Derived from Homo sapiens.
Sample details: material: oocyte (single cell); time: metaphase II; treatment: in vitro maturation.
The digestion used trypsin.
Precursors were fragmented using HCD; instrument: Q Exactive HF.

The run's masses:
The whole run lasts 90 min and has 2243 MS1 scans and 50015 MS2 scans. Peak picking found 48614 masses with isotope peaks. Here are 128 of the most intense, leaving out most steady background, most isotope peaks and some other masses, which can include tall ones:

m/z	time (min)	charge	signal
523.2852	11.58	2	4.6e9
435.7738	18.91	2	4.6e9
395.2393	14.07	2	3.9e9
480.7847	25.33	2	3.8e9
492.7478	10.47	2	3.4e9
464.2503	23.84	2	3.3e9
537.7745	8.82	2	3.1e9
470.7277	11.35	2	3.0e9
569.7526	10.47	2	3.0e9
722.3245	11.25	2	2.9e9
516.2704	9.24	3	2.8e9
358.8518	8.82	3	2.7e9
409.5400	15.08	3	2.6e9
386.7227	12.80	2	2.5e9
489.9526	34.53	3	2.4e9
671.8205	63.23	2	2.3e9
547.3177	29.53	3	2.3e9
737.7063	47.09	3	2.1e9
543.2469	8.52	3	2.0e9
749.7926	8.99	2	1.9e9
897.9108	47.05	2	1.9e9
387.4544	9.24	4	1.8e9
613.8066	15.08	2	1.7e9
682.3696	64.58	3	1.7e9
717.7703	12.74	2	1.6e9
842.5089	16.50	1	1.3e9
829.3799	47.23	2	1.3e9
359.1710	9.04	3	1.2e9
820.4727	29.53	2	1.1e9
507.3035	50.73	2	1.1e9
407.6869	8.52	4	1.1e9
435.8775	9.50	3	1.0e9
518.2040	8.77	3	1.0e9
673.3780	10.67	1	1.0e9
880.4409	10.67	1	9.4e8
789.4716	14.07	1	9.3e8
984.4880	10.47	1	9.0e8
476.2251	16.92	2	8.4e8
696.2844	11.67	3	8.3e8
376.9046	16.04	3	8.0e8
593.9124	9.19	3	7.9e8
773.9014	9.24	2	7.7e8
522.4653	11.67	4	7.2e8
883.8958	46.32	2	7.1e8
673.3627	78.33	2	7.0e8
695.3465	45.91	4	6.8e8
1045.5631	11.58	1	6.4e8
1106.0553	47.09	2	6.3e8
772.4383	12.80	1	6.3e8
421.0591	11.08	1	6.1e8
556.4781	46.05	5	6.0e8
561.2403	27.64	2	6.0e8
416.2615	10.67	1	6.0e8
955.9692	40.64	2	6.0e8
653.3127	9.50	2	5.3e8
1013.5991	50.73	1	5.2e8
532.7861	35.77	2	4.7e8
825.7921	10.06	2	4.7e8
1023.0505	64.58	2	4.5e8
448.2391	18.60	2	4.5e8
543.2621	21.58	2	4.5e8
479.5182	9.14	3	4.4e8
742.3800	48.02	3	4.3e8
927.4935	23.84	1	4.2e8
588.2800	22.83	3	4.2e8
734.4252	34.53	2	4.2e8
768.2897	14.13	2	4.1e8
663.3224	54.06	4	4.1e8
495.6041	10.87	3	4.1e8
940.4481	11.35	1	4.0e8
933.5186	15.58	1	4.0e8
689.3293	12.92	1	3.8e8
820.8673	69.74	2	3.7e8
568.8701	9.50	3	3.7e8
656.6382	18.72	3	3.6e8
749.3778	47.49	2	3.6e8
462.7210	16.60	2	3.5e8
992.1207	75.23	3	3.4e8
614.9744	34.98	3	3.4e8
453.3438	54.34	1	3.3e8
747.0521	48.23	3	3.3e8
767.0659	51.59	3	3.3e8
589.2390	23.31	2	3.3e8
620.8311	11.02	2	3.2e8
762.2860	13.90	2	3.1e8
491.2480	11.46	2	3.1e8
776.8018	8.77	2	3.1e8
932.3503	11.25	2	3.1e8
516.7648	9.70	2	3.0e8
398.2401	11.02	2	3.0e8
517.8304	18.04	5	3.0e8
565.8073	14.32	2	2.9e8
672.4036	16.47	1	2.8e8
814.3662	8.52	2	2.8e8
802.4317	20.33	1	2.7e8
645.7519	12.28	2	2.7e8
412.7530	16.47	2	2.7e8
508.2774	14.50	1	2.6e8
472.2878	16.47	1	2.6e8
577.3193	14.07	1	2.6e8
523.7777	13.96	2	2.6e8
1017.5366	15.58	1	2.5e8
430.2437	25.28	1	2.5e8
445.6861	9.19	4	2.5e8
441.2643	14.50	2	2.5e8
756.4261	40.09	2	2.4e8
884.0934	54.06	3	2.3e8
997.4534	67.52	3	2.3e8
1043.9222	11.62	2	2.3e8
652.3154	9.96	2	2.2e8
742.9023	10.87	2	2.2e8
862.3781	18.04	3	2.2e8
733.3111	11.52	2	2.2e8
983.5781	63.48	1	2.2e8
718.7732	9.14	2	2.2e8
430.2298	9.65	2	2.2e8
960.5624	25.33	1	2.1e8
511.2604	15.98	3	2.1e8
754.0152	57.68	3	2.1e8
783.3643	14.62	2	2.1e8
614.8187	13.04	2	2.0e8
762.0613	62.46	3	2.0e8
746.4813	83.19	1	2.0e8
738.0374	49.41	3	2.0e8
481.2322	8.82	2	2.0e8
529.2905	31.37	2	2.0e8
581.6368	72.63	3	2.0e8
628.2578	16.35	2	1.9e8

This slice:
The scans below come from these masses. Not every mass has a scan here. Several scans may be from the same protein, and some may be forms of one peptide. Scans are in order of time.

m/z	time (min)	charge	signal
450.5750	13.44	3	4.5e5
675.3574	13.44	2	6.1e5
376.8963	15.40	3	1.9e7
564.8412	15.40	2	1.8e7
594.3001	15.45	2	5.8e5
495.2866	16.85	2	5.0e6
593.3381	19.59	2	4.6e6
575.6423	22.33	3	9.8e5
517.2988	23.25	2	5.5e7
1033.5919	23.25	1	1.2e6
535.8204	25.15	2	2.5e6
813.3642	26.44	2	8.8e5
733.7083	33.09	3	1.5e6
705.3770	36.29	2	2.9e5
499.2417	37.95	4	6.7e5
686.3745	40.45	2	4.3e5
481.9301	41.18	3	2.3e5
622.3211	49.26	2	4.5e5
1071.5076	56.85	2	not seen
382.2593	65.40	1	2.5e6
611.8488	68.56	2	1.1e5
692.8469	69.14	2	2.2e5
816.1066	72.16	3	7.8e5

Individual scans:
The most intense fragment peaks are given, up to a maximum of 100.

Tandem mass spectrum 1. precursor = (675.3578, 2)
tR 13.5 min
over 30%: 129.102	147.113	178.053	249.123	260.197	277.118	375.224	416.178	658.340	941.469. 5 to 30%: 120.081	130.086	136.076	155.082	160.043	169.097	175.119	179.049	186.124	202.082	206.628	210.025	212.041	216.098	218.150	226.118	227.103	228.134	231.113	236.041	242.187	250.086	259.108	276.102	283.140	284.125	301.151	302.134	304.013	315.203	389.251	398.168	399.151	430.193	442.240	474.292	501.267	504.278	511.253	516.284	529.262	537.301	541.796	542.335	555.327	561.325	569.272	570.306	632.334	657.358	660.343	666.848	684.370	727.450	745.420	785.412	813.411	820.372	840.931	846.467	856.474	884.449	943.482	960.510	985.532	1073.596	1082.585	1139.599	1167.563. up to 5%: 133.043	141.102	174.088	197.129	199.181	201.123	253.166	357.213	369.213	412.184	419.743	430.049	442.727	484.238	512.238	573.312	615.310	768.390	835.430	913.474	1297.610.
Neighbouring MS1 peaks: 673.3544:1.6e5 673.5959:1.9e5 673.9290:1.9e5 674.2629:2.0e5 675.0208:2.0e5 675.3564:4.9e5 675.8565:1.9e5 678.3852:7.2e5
Top hit: EFINTLQDNKK
Assignment confidence: high
Other candidates: none
Peak labels: 129.102 = y1-H2O+; 147.113 = y1+; 249.123 = a2+; 277.118 = b2+; 960.510 = y8+; 130.086 = y1-NH3+; 120.081 = immonium F; 943.482 = y8-NH3+; 745.420 = y6+; 632.334 = y5+; 846.467 = y7+; 259.108 = b2-H2O+; 1073.596 = y9+; 389.251 = y3+; 504.278 = y4+; 666.848 = parent-NH3++; 537.301 = y9++; 615.310 = y5-NH3+

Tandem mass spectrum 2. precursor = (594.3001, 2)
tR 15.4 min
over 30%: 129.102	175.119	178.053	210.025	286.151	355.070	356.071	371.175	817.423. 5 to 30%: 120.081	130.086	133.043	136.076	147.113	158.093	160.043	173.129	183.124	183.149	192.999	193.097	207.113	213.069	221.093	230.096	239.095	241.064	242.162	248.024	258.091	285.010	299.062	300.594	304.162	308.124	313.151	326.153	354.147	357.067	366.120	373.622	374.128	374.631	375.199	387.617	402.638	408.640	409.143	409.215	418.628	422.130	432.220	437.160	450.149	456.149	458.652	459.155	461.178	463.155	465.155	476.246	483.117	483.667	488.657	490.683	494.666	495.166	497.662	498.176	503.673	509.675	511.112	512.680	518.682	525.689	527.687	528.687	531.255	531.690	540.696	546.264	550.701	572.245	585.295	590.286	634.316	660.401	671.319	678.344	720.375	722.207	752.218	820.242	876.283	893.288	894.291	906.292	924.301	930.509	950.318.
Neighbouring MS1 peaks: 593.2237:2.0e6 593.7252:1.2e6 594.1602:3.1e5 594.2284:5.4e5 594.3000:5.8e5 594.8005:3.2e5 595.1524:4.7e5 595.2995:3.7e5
Top hit: C[Carbamidomethyl]PIPSQC[Carbamidomethyl]VVK
Assignment confidence: fairly high
Other candidates: none
Peak labels: 817.423 = y7+; 371.175 = b3+; 129.102 = y1-H2O+; 147.113 = y1+; 409.215 = y7++; 258.091 = b2+; 130.086 = y1-NH3+; 133.043 = a1+; 930.509 = y8+; 230.096 = a2+; 720.375 = y6+; 585.295 = parent-H2O++

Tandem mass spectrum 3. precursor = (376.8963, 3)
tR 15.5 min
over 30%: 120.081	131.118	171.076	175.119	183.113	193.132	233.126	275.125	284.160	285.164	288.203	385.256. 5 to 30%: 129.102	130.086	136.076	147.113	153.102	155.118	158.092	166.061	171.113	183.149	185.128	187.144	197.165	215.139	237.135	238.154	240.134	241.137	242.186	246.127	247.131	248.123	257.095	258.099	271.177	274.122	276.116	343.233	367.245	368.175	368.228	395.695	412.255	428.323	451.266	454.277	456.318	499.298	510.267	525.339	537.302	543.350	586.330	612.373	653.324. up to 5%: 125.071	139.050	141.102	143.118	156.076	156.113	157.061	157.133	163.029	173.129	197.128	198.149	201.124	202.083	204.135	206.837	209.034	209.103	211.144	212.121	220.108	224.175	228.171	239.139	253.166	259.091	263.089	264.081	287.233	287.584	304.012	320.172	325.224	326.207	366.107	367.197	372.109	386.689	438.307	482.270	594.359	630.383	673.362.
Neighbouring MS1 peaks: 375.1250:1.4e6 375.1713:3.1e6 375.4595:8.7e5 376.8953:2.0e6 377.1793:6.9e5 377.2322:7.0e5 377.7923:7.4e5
Top hit: KLTLSSNPLR
Assignment confidence: high
Other candidates: none
Peak labels: 385.256 = y3+; 175.119 = y1+; 288.203 = y2+; 193.132 = y3++; 456.318 = b4+; 343.233 = b3+; 499.298 = y4+; 368.228 = y3-NH3+; 586.330 = y5+; 242.186 = b2+; 158.092 = y1-NH3+; 428.323 = a4+; 525.339 = b5-H2O+; 543.350 = b5+; 271.177 = y2-NH3+; 367.245 = y3-H2O+; 612.373 = b6-H2O+; 326.207 = b3-NH3+; 325.224 = b3-H2O+; 482.270 = y4-NH3+; 630.383 = b6+; 224.175 = b2-H2O+; 438.307 = b4-H2O+; 673.362 = y6+

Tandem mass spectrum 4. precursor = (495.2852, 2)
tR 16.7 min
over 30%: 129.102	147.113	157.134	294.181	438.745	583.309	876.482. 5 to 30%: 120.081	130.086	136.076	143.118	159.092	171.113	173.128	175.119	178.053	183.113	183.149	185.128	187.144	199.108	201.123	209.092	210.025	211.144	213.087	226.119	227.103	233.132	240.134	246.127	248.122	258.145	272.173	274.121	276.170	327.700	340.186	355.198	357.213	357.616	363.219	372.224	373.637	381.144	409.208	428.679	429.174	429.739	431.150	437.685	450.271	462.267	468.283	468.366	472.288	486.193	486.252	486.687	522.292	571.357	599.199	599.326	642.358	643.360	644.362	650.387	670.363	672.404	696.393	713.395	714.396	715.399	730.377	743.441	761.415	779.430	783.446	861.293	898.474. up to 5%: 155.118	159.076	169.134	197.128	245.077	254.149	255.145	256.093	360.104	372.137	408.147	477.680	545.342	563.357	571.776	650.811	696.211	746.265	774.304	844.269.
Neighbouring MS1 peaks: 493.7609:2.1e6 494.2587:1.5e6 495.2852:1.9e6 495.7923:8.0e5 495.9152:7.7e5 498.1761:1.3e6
Top hit: LPEKLDFK
Assignment confidence: fairly high
Other candidates: none
Peak labels: 294.181 = y2+; 438.745 = y7++; 129.102 = y1-H2O+; 583.309 = int PEKLD; 147.113 = y1+; 876.482 = y7+; 779.430 = y6+; 696.393 = b6+; 130.086 = y1-NH3+; 120.081 = immonium F; 650.387 = y5+; 183.149 = a2+; 522.292 = y4+; 355.198 = int PEK; 468.283 = b4+; 211.144 = b2+; 429.739 = y7-H2O++; 357.213 = int KLD; 730.377 = int PEKLDF; 276.170 = y2-H2O+; 409.208 = y3+; 761.415 = y6-H2O+; 340.186 = b3+; 486.252 = int EKLD; 450.271 = b4-H2O+; 563.357 = b5-H2O+

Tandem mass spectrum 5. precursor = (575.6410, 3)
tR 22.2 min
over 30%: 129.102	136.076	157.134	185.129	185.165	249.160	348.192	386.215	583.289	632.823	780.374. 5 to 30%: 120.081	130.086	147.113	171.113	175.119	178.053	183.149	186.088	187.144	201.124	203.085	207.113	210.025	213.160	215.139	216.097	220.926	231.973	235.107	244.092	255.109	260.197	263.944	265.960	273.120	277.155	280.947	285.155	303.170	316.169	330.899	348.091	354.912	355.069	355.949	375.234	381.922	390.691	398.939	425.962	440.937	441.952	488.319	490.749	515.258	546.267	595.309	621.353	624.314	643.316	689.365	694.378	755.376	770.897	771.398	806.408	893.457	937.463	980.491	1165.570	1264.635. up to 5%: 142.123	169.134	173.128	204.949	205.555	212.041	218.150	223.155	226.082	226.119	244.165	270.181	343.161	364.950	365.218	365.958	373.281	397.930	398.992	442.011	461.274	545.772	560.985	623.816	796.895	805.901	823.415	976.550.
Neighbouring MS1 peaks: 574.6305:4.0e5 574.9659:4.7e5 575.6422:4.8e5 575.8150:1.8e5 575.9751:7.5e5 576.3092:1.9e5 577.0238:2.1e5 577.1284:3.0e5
Top hit: LAYLVGQSIHQEPNR
Assignment confidence: high
Other candidates: none
Peak labels: 136.076 = immonium Y; 583.289 = y10++; 632.823 = y11++; 780.374 = y6+; 185.165 = int LV-CO; 249.160 = int YL-CO; 157.134 = a2+; 348.192 = b3+; 185.129 = b2+; 386.215 = y3+; 643.316 = y5+; 277.155 = int YL; 689.365 = y12++; 980.491 = y8+; 175.119 = y1+; 213.160 = int LV; 515.258 = y4+; 1165.570 = y10+; 390.691 = y6++; 235.107 = int AY; 771.398 = y13++ M+1; 546.267 = y9-NH3++; 624.314 = y11-NH3++; 770.897 = y13++; 893.457 = y7+; 490.749 = y8++; 273.120 = int GQS; 806.408 = y14++; 216.097 = int QS; 255.109 = int GQS-H2O; 207.113 = int AY-CO; 186.088 = int GQ; 285.155 = int VGQ; 1264.635 = y11+; 201.124 = int SI; 173.128 = int SI-CO; 461.274 = b4+; 623.816 = y11-H2O++; 270.181 = int LVG; 545.772 = y9-H2O++

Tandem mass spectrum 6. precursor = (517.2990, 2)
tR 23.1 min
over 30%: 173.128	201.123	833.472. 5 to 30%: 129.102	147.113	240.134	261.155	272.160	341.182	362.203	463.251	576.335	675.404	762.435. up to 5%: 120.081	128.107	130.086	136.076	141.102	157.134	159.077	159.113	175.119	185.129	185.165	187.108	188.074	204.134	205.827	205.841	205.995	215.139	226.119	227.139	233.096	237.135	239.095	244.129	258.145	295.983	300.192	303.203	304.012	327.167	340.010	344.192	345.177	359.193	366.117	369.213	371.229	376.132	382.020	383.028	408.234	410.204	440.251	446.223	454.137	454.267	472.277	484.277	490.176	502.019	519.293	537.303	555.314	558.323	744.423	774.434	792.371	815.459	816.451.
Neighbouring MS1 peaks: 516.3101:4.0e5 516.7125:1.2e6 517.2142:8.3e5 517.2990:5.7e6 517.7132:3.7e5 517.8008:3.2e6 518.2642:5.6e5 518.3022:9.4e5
Top hit: SLASVLTTNK
Assignment confidence: high
Other candidates: none
Peak labels: 173.128 = a2+; 201.123 = b2+; 833.472 = y8+; 576.335 = y5+; 463.251 = y4+; 762.435 = y7+; 129.102 = y1-H2O+; 362.203 = y3+; 675.404 = y6+; 272.160 = b3+; 261.155 = y2+; 341.182 = b4-H2O+; 147.113 = y1+; 240.134 = int ASV-H2O; 815.459 = y8-H2O+; 258.145 = int ASV; 130.086 = y1-NH3+; 816.451 = y8-NH3+; 187.108 = int SV; 244.129 = y2-NH3+; 371.229 = int LASV; 359.193 = b4+; 159.077 = int AS; 558.323 = y5-H2O+; 440.251 = b5-H2O+; 159.113 = int SV-CO; 157.134 = int LA-CO; 345.177 = y3-NH3+; 744.423 = y7-H2O+; 215.139 = int LT; 185.129 = int LA; 446.223 = y4-NH3+; 344.192 = y3-H2O+; 300.192 = int SVL; 408.234 = y8-H2O++

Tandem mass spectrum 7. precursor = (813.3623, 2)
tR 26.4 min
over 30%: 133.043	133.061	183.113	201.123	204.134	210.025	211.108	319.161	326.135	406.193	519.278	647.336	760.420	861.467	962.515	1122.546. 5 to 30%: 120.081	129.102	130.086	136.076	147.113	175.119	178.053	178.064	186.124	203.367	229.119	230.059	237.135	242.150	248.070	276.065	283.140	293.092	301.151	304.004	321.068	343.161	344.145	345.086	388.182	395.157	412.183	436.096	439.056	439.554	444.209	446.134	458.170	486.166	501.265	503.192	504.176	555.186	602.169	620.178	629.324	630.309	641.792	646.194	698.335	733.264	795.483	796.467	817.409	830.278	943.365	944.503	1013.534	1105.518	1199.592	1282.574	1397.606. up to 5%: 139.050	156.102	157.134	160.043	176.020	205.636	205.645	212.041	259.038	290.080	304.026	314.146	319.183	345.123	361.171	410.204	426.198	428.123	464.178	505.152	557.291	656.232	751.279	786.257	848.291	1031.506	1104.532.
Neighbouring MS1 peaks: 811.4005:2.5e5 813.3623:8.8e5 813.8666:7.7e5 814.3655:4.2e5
Top hit: EVDC[Carbamidomethyl]C[Carbamidomethyl]TTLQLSN[Deamidated]GK
Assignment confidence: high
Other candidates: none
Peak labels: 406.193 = y4+; 201.123 = a2+; 319.161 = y3+; 519.278 = y5+; 204.134 = y2+; 962.515 = y9+; 647.336 = y6+; 861.467 = y8+; 326.135 = b3-H2O+; 760.420 = y7+; 1122.546 = y10+; 211.108 = b2-H2O+; 133.043 = immonium C(cam); 276.065 = int DC[Carbamidomethyl]; 129.102 = y1-H2O+; 1397.606 = y12+; 630.309 = y6-NH3+; 147.113 = y1+; 486.166 = b4-H2O+; 388.182 = y4-H2O+; 229.119 = b2+; 1282.574 = y11+; 130.086 = y1-NH3+; 629.324 = y6-H2O+; 436.096 = int DC[Carbamidomethyl]C[Carbamidomethyl]; 501.265 = y5-H2O+; 242.150 = int LQ; 321.068 = int C[Carbamidomethyl]C[Carbamidomethyl]; 248.070 = int DC[Carbamidomethyl]-CO; 944.503 = y9-H2O+; 301.151 = y3-H2O+; 186.124 = y2-H2O+; 504.176 = b4+; 444.209 = int QLSN[Deamidated]; 1105.518 = y10-NH3+; 344.145 = b3+; 641.792 = y11++; 646.194 = b5-H2O+; 1104.532 = y10-H2O+; 848.291 = b7-H2O+

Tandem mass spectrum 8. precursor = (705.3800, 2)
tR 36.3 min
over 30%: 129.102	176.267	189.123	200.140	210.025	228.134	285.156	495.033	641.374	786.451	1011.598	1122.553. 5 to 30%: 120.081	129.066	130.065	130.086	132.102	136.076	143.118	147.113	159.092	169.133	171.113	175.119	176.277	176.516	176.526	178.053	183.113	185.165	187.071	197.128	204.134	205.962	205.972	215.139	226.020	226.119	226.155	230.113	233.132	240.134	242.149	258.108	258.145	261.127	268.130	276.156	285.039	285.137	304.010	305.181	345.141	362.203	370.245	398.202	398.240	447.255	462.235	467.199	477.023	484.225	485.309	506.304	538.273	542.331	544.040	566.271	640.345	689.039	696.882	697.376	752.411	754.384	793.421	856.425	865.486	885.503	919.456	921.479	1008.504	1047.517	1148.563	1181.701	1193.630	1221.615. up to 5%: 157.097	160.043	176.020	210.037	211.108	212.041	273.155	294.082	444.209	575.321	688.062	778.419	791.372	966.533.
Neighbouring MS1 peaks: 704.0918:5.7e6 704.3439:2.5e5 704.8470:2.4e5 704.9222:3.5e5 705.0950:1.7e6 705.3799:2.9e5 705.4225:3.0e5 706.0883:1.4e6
Top hit: AGESVLVHGASGGVGL
Assignment confidence: fairly high
Other candidates: none
Peak labels: 189.123 = y2+; 1122.553 = b13+; 132.102 = y1+; 921.479 = b10+; 129.066 = b2+; 1221.615 = b14+; 754.384 = y9+; 258.108 = b3+; 171.113 = y2-H2O+; 345.141 = b4+; 1193.630 = a14+; 230.113 = a3+; 1008.504 = b11+; 1047.517 = b12-H2O+; 793.421 = b8+; 966.533 = y11+; 444.209 = b5+

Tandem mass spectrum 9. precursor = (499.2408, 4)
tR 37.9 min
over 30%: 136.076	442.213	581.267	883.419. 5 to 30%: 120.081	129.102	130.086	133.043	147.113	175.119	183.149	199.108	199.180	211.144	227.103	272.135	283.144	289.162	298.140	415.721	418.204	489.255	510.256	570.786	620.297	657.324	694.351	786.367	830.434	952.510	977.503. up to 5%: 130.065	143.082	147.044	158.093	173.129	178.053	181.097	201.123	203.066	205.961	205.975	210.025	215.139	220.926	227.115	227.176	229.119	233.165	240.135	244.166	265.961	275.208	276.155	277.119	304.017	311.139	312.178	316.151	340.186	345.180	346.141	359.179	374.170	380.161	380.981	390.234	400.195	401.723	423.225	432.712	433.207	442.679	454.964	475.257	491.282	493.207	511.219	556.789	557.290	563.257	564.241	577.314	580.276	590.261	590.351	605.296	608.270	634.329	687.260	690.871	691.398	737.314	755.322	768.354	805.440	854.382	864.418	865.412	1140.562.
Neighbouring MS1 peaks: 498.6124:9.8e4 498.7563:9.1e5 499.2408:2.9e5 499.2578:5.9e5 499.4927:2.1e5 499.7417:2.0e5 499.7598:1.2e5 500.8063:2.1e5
Top hit: LTHHMPLFYC[Carbamidomethyl]LYENR
Assignment confidence: high
Other candidates: none
Peak labels: 136.076 = immonium Y; 581.267 = y4+; 120.081 = immonium F; 418.204 = y3+; 289.162 = y2+; 489.255 = b4+; 133.043 = immonium C(cam); 694.351 = y5+; 977.503 = b8+; 620.297 = b5+; 175.119 = y1+; 570.786 = b9++; 415.721 = b7++; 272.135 = y2-NH3+; 830.434 = b7+; 1140.562 = b9+; 359.179 = b6++; 400.195 = y3-H2O+; 564.241 = y4-NH3+; 158.093 = y1-NH3+; 854.382 = y6+; 563.257 = y4-H2O+; 215.139 = b2+
Further peaks fit a co-eluting peptide: IIDSLFNTVTDKK (3+), giving 147.113 = y1+; 227.176 = b2+; 275.208 = y2+; 390.234 = y3+; 491.282 = y4+; 590.351 = y5+; 691.398 = y6+; 805.440 = y7+; 952.510 = y8+

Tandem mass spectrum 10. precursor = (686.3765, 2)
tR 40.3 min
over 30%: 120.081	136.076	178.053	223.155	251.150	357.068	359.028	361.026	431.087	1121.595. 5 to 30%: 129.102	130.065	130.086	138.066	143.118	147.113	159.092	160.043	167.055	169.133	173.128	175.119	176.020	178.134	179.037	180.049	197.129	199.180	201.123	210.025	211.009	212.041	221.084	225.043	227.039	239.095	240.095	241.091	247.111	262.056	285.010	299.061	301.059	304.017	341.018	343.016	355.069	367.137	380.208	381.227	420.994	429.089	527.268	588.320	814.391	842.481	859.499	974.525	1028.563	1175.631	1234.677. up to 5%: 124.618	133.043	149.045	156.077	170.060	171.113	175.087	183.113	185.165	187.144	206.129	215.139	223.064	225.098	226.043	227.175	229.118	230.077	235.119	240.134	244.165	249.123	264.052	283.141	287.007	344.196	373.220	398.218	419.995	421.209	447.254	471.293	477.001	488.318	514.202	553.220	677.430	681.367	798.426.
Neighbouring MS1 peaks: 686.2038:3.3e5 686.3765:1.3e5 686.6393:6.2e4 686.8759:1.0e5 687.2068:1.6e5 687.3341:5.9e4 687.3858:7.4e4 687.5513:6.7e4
Top hit: HIFDGNSLLLSR
Assignment confidence: high
Other candidates: none
Peak labels: 223.155 = a2+; 1121.595 = y10+; 251.150 = b2+; 120.081 = immonium F; 859.499 = y8+; 1234.677 = y11+; 974.525 = y9+; 175.119 = y1+; 380.208 = b3-H2O+; 488.318 = y4+; 471.293 = y4-NH3+; 398.218 = b3+

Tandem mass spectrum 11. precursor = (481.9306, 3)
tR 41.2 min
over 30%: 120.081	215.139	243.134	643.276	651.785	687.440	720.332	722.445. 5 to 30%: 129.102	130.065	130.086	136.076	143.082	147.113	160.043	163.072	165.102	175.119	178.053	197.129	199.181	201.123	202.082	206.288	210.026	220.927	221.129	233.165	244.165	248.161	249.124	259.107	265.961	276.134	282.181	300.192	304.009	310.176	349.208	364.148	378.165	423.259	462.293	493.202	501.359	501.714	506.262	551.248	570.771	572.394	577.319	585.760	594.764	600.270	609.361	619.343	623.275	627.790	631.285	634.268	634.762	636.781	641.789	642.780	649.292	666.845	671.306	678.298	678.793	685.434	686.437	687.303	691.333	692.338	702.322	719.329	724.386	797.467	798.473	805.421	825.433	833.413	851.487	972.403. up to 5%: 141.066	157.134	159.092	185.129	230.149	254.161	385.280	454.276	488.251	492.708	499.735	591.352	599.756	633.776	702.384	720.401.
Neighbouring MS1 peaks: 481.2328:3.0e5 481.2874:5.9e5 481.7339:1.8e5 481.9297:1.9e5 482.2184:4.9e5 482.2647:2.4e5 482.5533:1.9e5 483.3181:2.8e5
Top hit: KTEFITFDLTTK
Assignment confidence: high
Other candidates: none
Peak labels: 120.081 = immonium F; 129.102 = y1-H2O+; 577.319 = y5+; 310.176 = b5++; 724.386 = y6+; 506.262 = b4+; 147.113 = y1+; 130.086 = y1-NH3+; 349.208 = y3+; 248.161 = y2+; 825.433 = y7+; 462.293 = y4+; 619.343 = b5+; 378.165 = int TEF; 364.148 = int TFD; 720.401 = b6+; 702.384 = b6-H2O+; 488.251 = b4-H2O+; 230.149 = b2+; 591.352 = a5+
Further peaks fit a co-eluting peptide: LELSVLYK (2+), giving 243.134 = b2+; 423.259 = y3+; 609.361 = y5+; 722.445 = y6+; 851.487 = y7+

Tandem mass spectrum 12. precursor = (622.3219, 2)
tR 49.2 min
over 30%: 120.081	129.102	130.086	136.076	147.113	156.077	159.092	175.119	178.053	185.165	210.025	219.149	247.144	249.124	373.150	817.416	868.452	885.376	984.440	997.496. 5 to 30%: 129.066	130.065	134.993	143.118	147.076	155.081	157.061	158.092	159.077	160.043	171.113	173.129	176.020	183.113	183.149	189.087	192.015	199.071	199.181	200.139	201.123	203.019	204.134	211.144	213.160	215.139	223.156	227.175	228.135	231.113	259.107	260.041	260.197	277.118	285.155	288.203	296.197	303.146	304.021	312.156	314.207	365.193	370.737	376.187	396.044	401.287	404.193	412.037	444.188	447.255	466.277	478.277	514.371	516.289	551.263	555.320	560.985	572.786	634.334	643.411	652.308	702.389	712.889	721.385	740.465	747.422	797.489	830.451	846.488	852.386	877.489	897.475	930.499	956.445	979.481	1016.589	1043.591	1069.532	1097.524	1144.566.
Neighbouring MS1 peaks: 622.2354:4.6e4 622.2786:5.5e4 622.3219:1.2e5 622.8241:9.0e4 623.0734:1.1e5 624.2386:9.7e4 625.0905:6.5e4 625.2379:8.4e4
Top hit: VFEFGGPEVLK with a sodium ion in place of a proton (+21.982 Da); the site is not settled
Assignment confidence: fairly high
Other candidates: none
Peak labels: 120.081 = immonium F; 219.149 = a2+; 147.113 = y1+; 997.496 = y9+; 129.102 = y1-H2O+; 130.086 = y1-NH3+; 868.452 = y8+; 885.376 = b8+; 247.144 = b2+; 984.440 = b9+; 1069.532 = a10+; 572.786 = y10++; 721.385 = y7+; 1144.566 = y10+; 1097.524 = b10+; 260.197 = y2+; 979.481 = y9-H2O+; 956.445 = a9+; 376.187 = b3+

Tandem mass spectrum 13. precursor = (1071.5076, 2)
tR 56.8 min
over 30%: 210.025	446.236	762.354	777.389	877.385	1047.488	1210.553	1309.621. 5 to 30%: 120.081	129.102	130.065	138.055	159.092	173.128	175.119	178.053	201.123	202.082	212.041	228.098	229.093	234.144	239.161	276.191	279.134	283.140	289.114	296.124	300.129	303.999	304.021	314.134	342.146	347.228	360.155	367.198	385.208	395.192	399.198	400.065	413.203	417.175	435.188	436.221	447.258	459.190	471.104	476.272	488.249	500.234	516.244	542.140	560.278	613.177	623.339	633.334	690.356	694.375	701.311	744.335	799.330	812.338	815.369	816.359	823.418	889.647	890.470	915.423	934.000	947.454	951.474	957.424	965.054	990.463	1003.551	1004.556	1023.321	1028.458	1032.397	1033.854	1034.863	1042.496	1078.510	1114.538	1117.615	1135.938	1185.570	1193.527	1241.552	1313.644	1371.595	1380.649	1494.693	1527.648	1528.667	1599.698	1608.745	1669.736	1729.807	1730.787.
Top hit: ETFGVNNAVYGIDAMNPSSR
Assignment confidence: fairly high
Other candidates: none
Peak labels: 1210.553 = y11+; 1047.488 = y10+; 446.236 = y4+; 877.385 = y8+; 1309.621 = y12+; 1608.745 = y15+; 417.175 = b4-H2O+; 947.454 = y18-H2O++; 1380.649 = b13+; 815.369 = b8-H2O+; 560.278 = y5+; 1494.693 = y14+; 120.081 = immonium F; 516.244 = b5-H2O+; 816.359 = b8-NH3+; 360.155 = b3-H2O+; 300.129 = int NNA; 175.119 = y1+; 435.188 = b4+; 990.463 = y9+; 915.423 = b9-NH3+; 744.335 = b7-H2O+; 399.198 = int VNNA; 1193.527 = y11-NH3+

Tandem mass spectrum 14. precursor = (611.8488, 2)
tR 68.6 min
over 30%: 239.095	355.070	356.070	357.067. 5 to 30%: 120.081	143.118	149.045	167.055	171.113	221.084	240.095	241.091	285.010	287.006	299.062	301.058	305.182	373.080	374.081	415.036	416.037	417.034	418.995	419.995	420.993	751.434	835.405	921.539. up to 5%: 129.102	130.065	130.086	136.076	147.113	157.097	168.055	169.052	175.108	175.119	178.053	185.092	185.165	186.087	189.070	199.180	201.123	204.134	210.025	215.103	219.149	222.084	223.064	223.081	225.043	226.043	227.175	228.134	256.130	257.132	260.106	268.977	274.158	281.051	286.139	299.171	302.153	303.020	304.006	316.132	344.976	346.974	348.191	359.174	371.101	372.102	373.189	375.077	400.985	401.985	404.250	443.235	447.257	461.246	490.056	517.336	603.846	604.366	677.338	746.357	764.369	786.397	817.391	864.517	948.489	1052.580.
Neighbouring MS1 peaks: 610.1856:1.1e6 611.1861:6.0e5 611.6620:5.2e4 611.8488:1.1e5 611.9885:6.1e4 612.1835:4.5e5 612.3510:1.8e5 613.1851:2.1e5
Top hit: AVMGIFSLVTGK
Assignment confidence: fairly high
Other candidates: none
Peak labels: 143.118 = a2+; 751.434 = y7+; 921.539 = y9+; 171.113 = b2+; 305.182 = y3+; 120.081 = immonium F; 1052.580 = y10+; 604.366 = y6+; 129.102 = y1-H2O+; 404.250 = y4+; 302.153 = b3+; 130.086 = y1-NH3+; 204.134 = y2+; 359.174 = b4+; 147.113 = y1+; 864.517 = y8+; 517.336 = y5+; 274.158 = a3+

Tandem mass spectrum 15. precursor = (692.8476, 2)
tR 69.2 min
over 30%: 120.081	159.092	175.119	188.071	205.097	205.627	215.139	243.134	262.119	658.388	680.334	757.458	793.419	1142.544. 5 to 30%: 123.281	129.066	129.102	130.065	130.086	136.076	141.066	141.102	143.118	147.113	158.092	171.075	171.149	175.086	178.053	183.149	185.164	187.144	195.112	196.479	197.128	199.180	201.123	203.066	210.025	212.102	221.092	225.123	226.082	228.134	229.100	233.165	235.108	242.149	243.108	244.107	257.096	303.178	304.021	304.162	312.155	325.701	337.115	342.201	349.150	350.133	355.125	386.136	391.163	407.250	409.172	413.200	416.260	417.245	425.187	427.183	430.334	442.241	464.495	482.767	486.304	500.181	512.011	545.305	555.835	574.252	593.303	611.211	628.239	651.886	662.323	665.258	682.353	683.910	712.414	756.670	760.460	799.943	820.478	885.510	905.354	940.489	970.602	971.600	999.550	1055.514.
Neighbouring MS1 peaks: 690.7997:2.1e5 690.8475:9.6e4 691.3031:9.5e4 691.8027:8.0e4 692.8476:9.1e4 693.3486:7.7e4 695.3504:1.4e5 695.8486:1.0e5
Top hit: C[Pyro-carbamidomethyl]IENQVLQLER
Assignment confidence: medium
Other candidates: none
Peak labels: 658.388 = y5+; 175.119 = y1+; 757.458 = y6+; 545.305 = y4+; 628.239 = b5+; 229.100 = a2+; 417.245 = y3+; 304.162 = y2+; 885.510 = y7+; 611.211 = b5-NH3+; 999.550 = y8+; 158.092 = y1-NH3+; 257.096 = b2+; 386.136 = b3+; 500.181 = b4+

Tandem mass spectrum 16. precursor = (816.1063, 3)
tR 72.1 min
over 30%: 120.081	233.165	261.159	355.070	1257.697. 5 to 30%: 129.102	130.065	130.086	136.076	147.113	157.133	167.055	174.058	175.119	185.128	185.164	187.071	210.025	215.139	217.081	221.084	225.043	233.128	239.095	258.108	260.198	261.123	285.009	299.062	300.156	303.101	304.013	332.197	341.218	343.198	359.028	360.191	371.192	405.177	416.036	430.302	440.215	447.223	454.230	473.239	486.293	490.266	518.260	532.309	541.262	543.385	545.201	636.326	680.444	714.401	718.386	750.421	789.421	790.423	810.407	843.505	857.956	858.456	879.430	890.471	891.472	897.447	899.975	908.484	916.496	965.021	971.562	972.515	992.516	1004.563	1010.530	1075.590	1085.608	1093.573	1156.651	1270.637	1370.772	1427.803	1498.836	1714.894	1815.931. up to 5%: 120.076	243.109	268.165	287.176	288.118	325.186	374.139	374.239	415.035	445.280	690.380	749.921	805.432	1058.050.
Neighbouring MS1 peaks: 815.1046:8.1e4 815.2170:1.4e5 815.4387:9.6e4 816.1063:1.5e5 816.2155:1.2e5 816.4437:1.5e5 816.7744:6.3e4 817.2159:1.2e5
Top hit: FLADALTSEAGLTANQYHLGLLK
Assignment confidence: high
Other candidates: none
Peak labels: 233.165 = a2+; 120.081 = immonium F; 261.159 = b2+; 1257.697 = y11+; 1427.803 = y13+; 1085.608 = y9+; 1156.651 = y10+; 258.108 = int ADA; 430.302 = y4+; 486.293 = y8++; 147.113 = y1+; 1498.836 = y14+; 680.444 = y6+; 447.223 = b4+; 260.198 = y2+; 908.484 = y17++; 129.102 = y1-H2O+; 300.156 = int LAD; 371.192 = int LADA; 332.197 = b3+; 843.505 = y7+; 543.385 = y5+; 858.456 = y16++ M+1; 136.076 = immonium Y; 343.198 = int AGLT; 185.128 = int LA; 518.260 = b5+; 1093.573 = y21++; 750.421 = y14++ M+1; 187.071 = int AD; 971.562 = y8+; 1714.894 = y16+; 215.139 = int LT; 857.956 = y16++; 130.086 = y1-NH3+; 1370.772 = y12+; 899.975 = y17-NH3++; 965.021 = y18++; 490.266 = a5+; 714.401 = y13++; 157.133 = int LA-CO; 217.081 = int SE; 1058.050 = y20++; 288.118 = int SEA; 805.432 = y15-H2O++; 243.109 = int NQ; 749.921 = y14++

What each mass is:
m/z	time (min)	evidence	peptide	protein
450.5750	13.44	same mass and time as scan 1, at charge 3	EFINTLQDNKK	PIWIL3
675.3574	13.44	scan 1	EFINTLQDNKK	PIWIL3
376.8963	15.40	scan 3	KLTLSSNPLR	NLRP11
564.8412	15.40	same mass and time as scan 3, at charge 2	KLTLSSNPLR	NLRP11
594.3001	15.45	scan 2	C[Carbamidomethyl]PIPSQC[Carbamidomethyl]VVK	PIWIL3
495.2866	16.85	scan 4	LPEKLDFK	CRYZ
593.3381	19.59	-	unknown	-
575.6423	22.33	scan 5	LAYLVGQSIHQEPNR	PIWIL3
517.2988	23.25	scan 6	SLASVLTTNK	NLRP11
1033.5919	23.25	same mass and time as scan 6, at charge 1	SLASVLTTNK	NLRP11
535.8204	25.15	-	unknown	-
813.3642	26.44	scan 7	EVDC[Carbamidomethyl]C[Carbamidomethyl]TTLQLSN[Deamidated]GK	NLRP11
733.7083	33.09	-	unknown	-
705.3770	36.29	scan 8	AGESVLVHGASGGVGL	CRYZ
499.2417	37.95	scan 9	LTHHMPLFYC[Carbamidomethyl]LYENR	NLRP11
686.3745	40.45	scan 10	HIFDGNSLLLSR	PIWIL3
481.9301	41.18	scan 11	KTEFITFDLTTK	FBXW12
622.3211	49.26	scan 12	VFEFGGPEVLK plus a sodium ion in place of a proton (+21.982 Da), site not determined	CRYZ
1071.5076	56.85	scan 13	ETFGVNNAVYGIDAMNPSSR	-
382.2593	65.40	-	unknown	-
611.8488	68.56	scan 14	AVMGIFSLVTGK	NADSYN1
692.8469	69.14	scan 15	C[Pyro-carbamidomethyl]IENQVLQLER (uncertain)	NADSYN1, if the peptide is right
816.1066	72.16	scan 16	FLADALTSEAGLTANQYHLGLLK	NLRP11

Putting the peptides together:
- Scans 1, 2, 5 and 10: 4 peptides of Piwi-like protein 3 (PIWIL3, Q7Z3Z3). These scans cover residues 174-185, 438-448, 602-611 and 859-873 of its 882 residues.
- Scans 3, 6, 7, 9 and 16: 5 peptides of NACHT, LRR and PYD domains-containing protein 11 (NLRP11, P59045). These scans cover residues 291-304, 373-395, 539-553, 750-759 and 908-917 of its 1033 residues.
- Scans 4, 8 and 12: 3 peptides of Quinone oxidoreductase (CRYZ, Q08257). These scans cover residues 13-23, 117-124 and 148-163 of its 329 residues.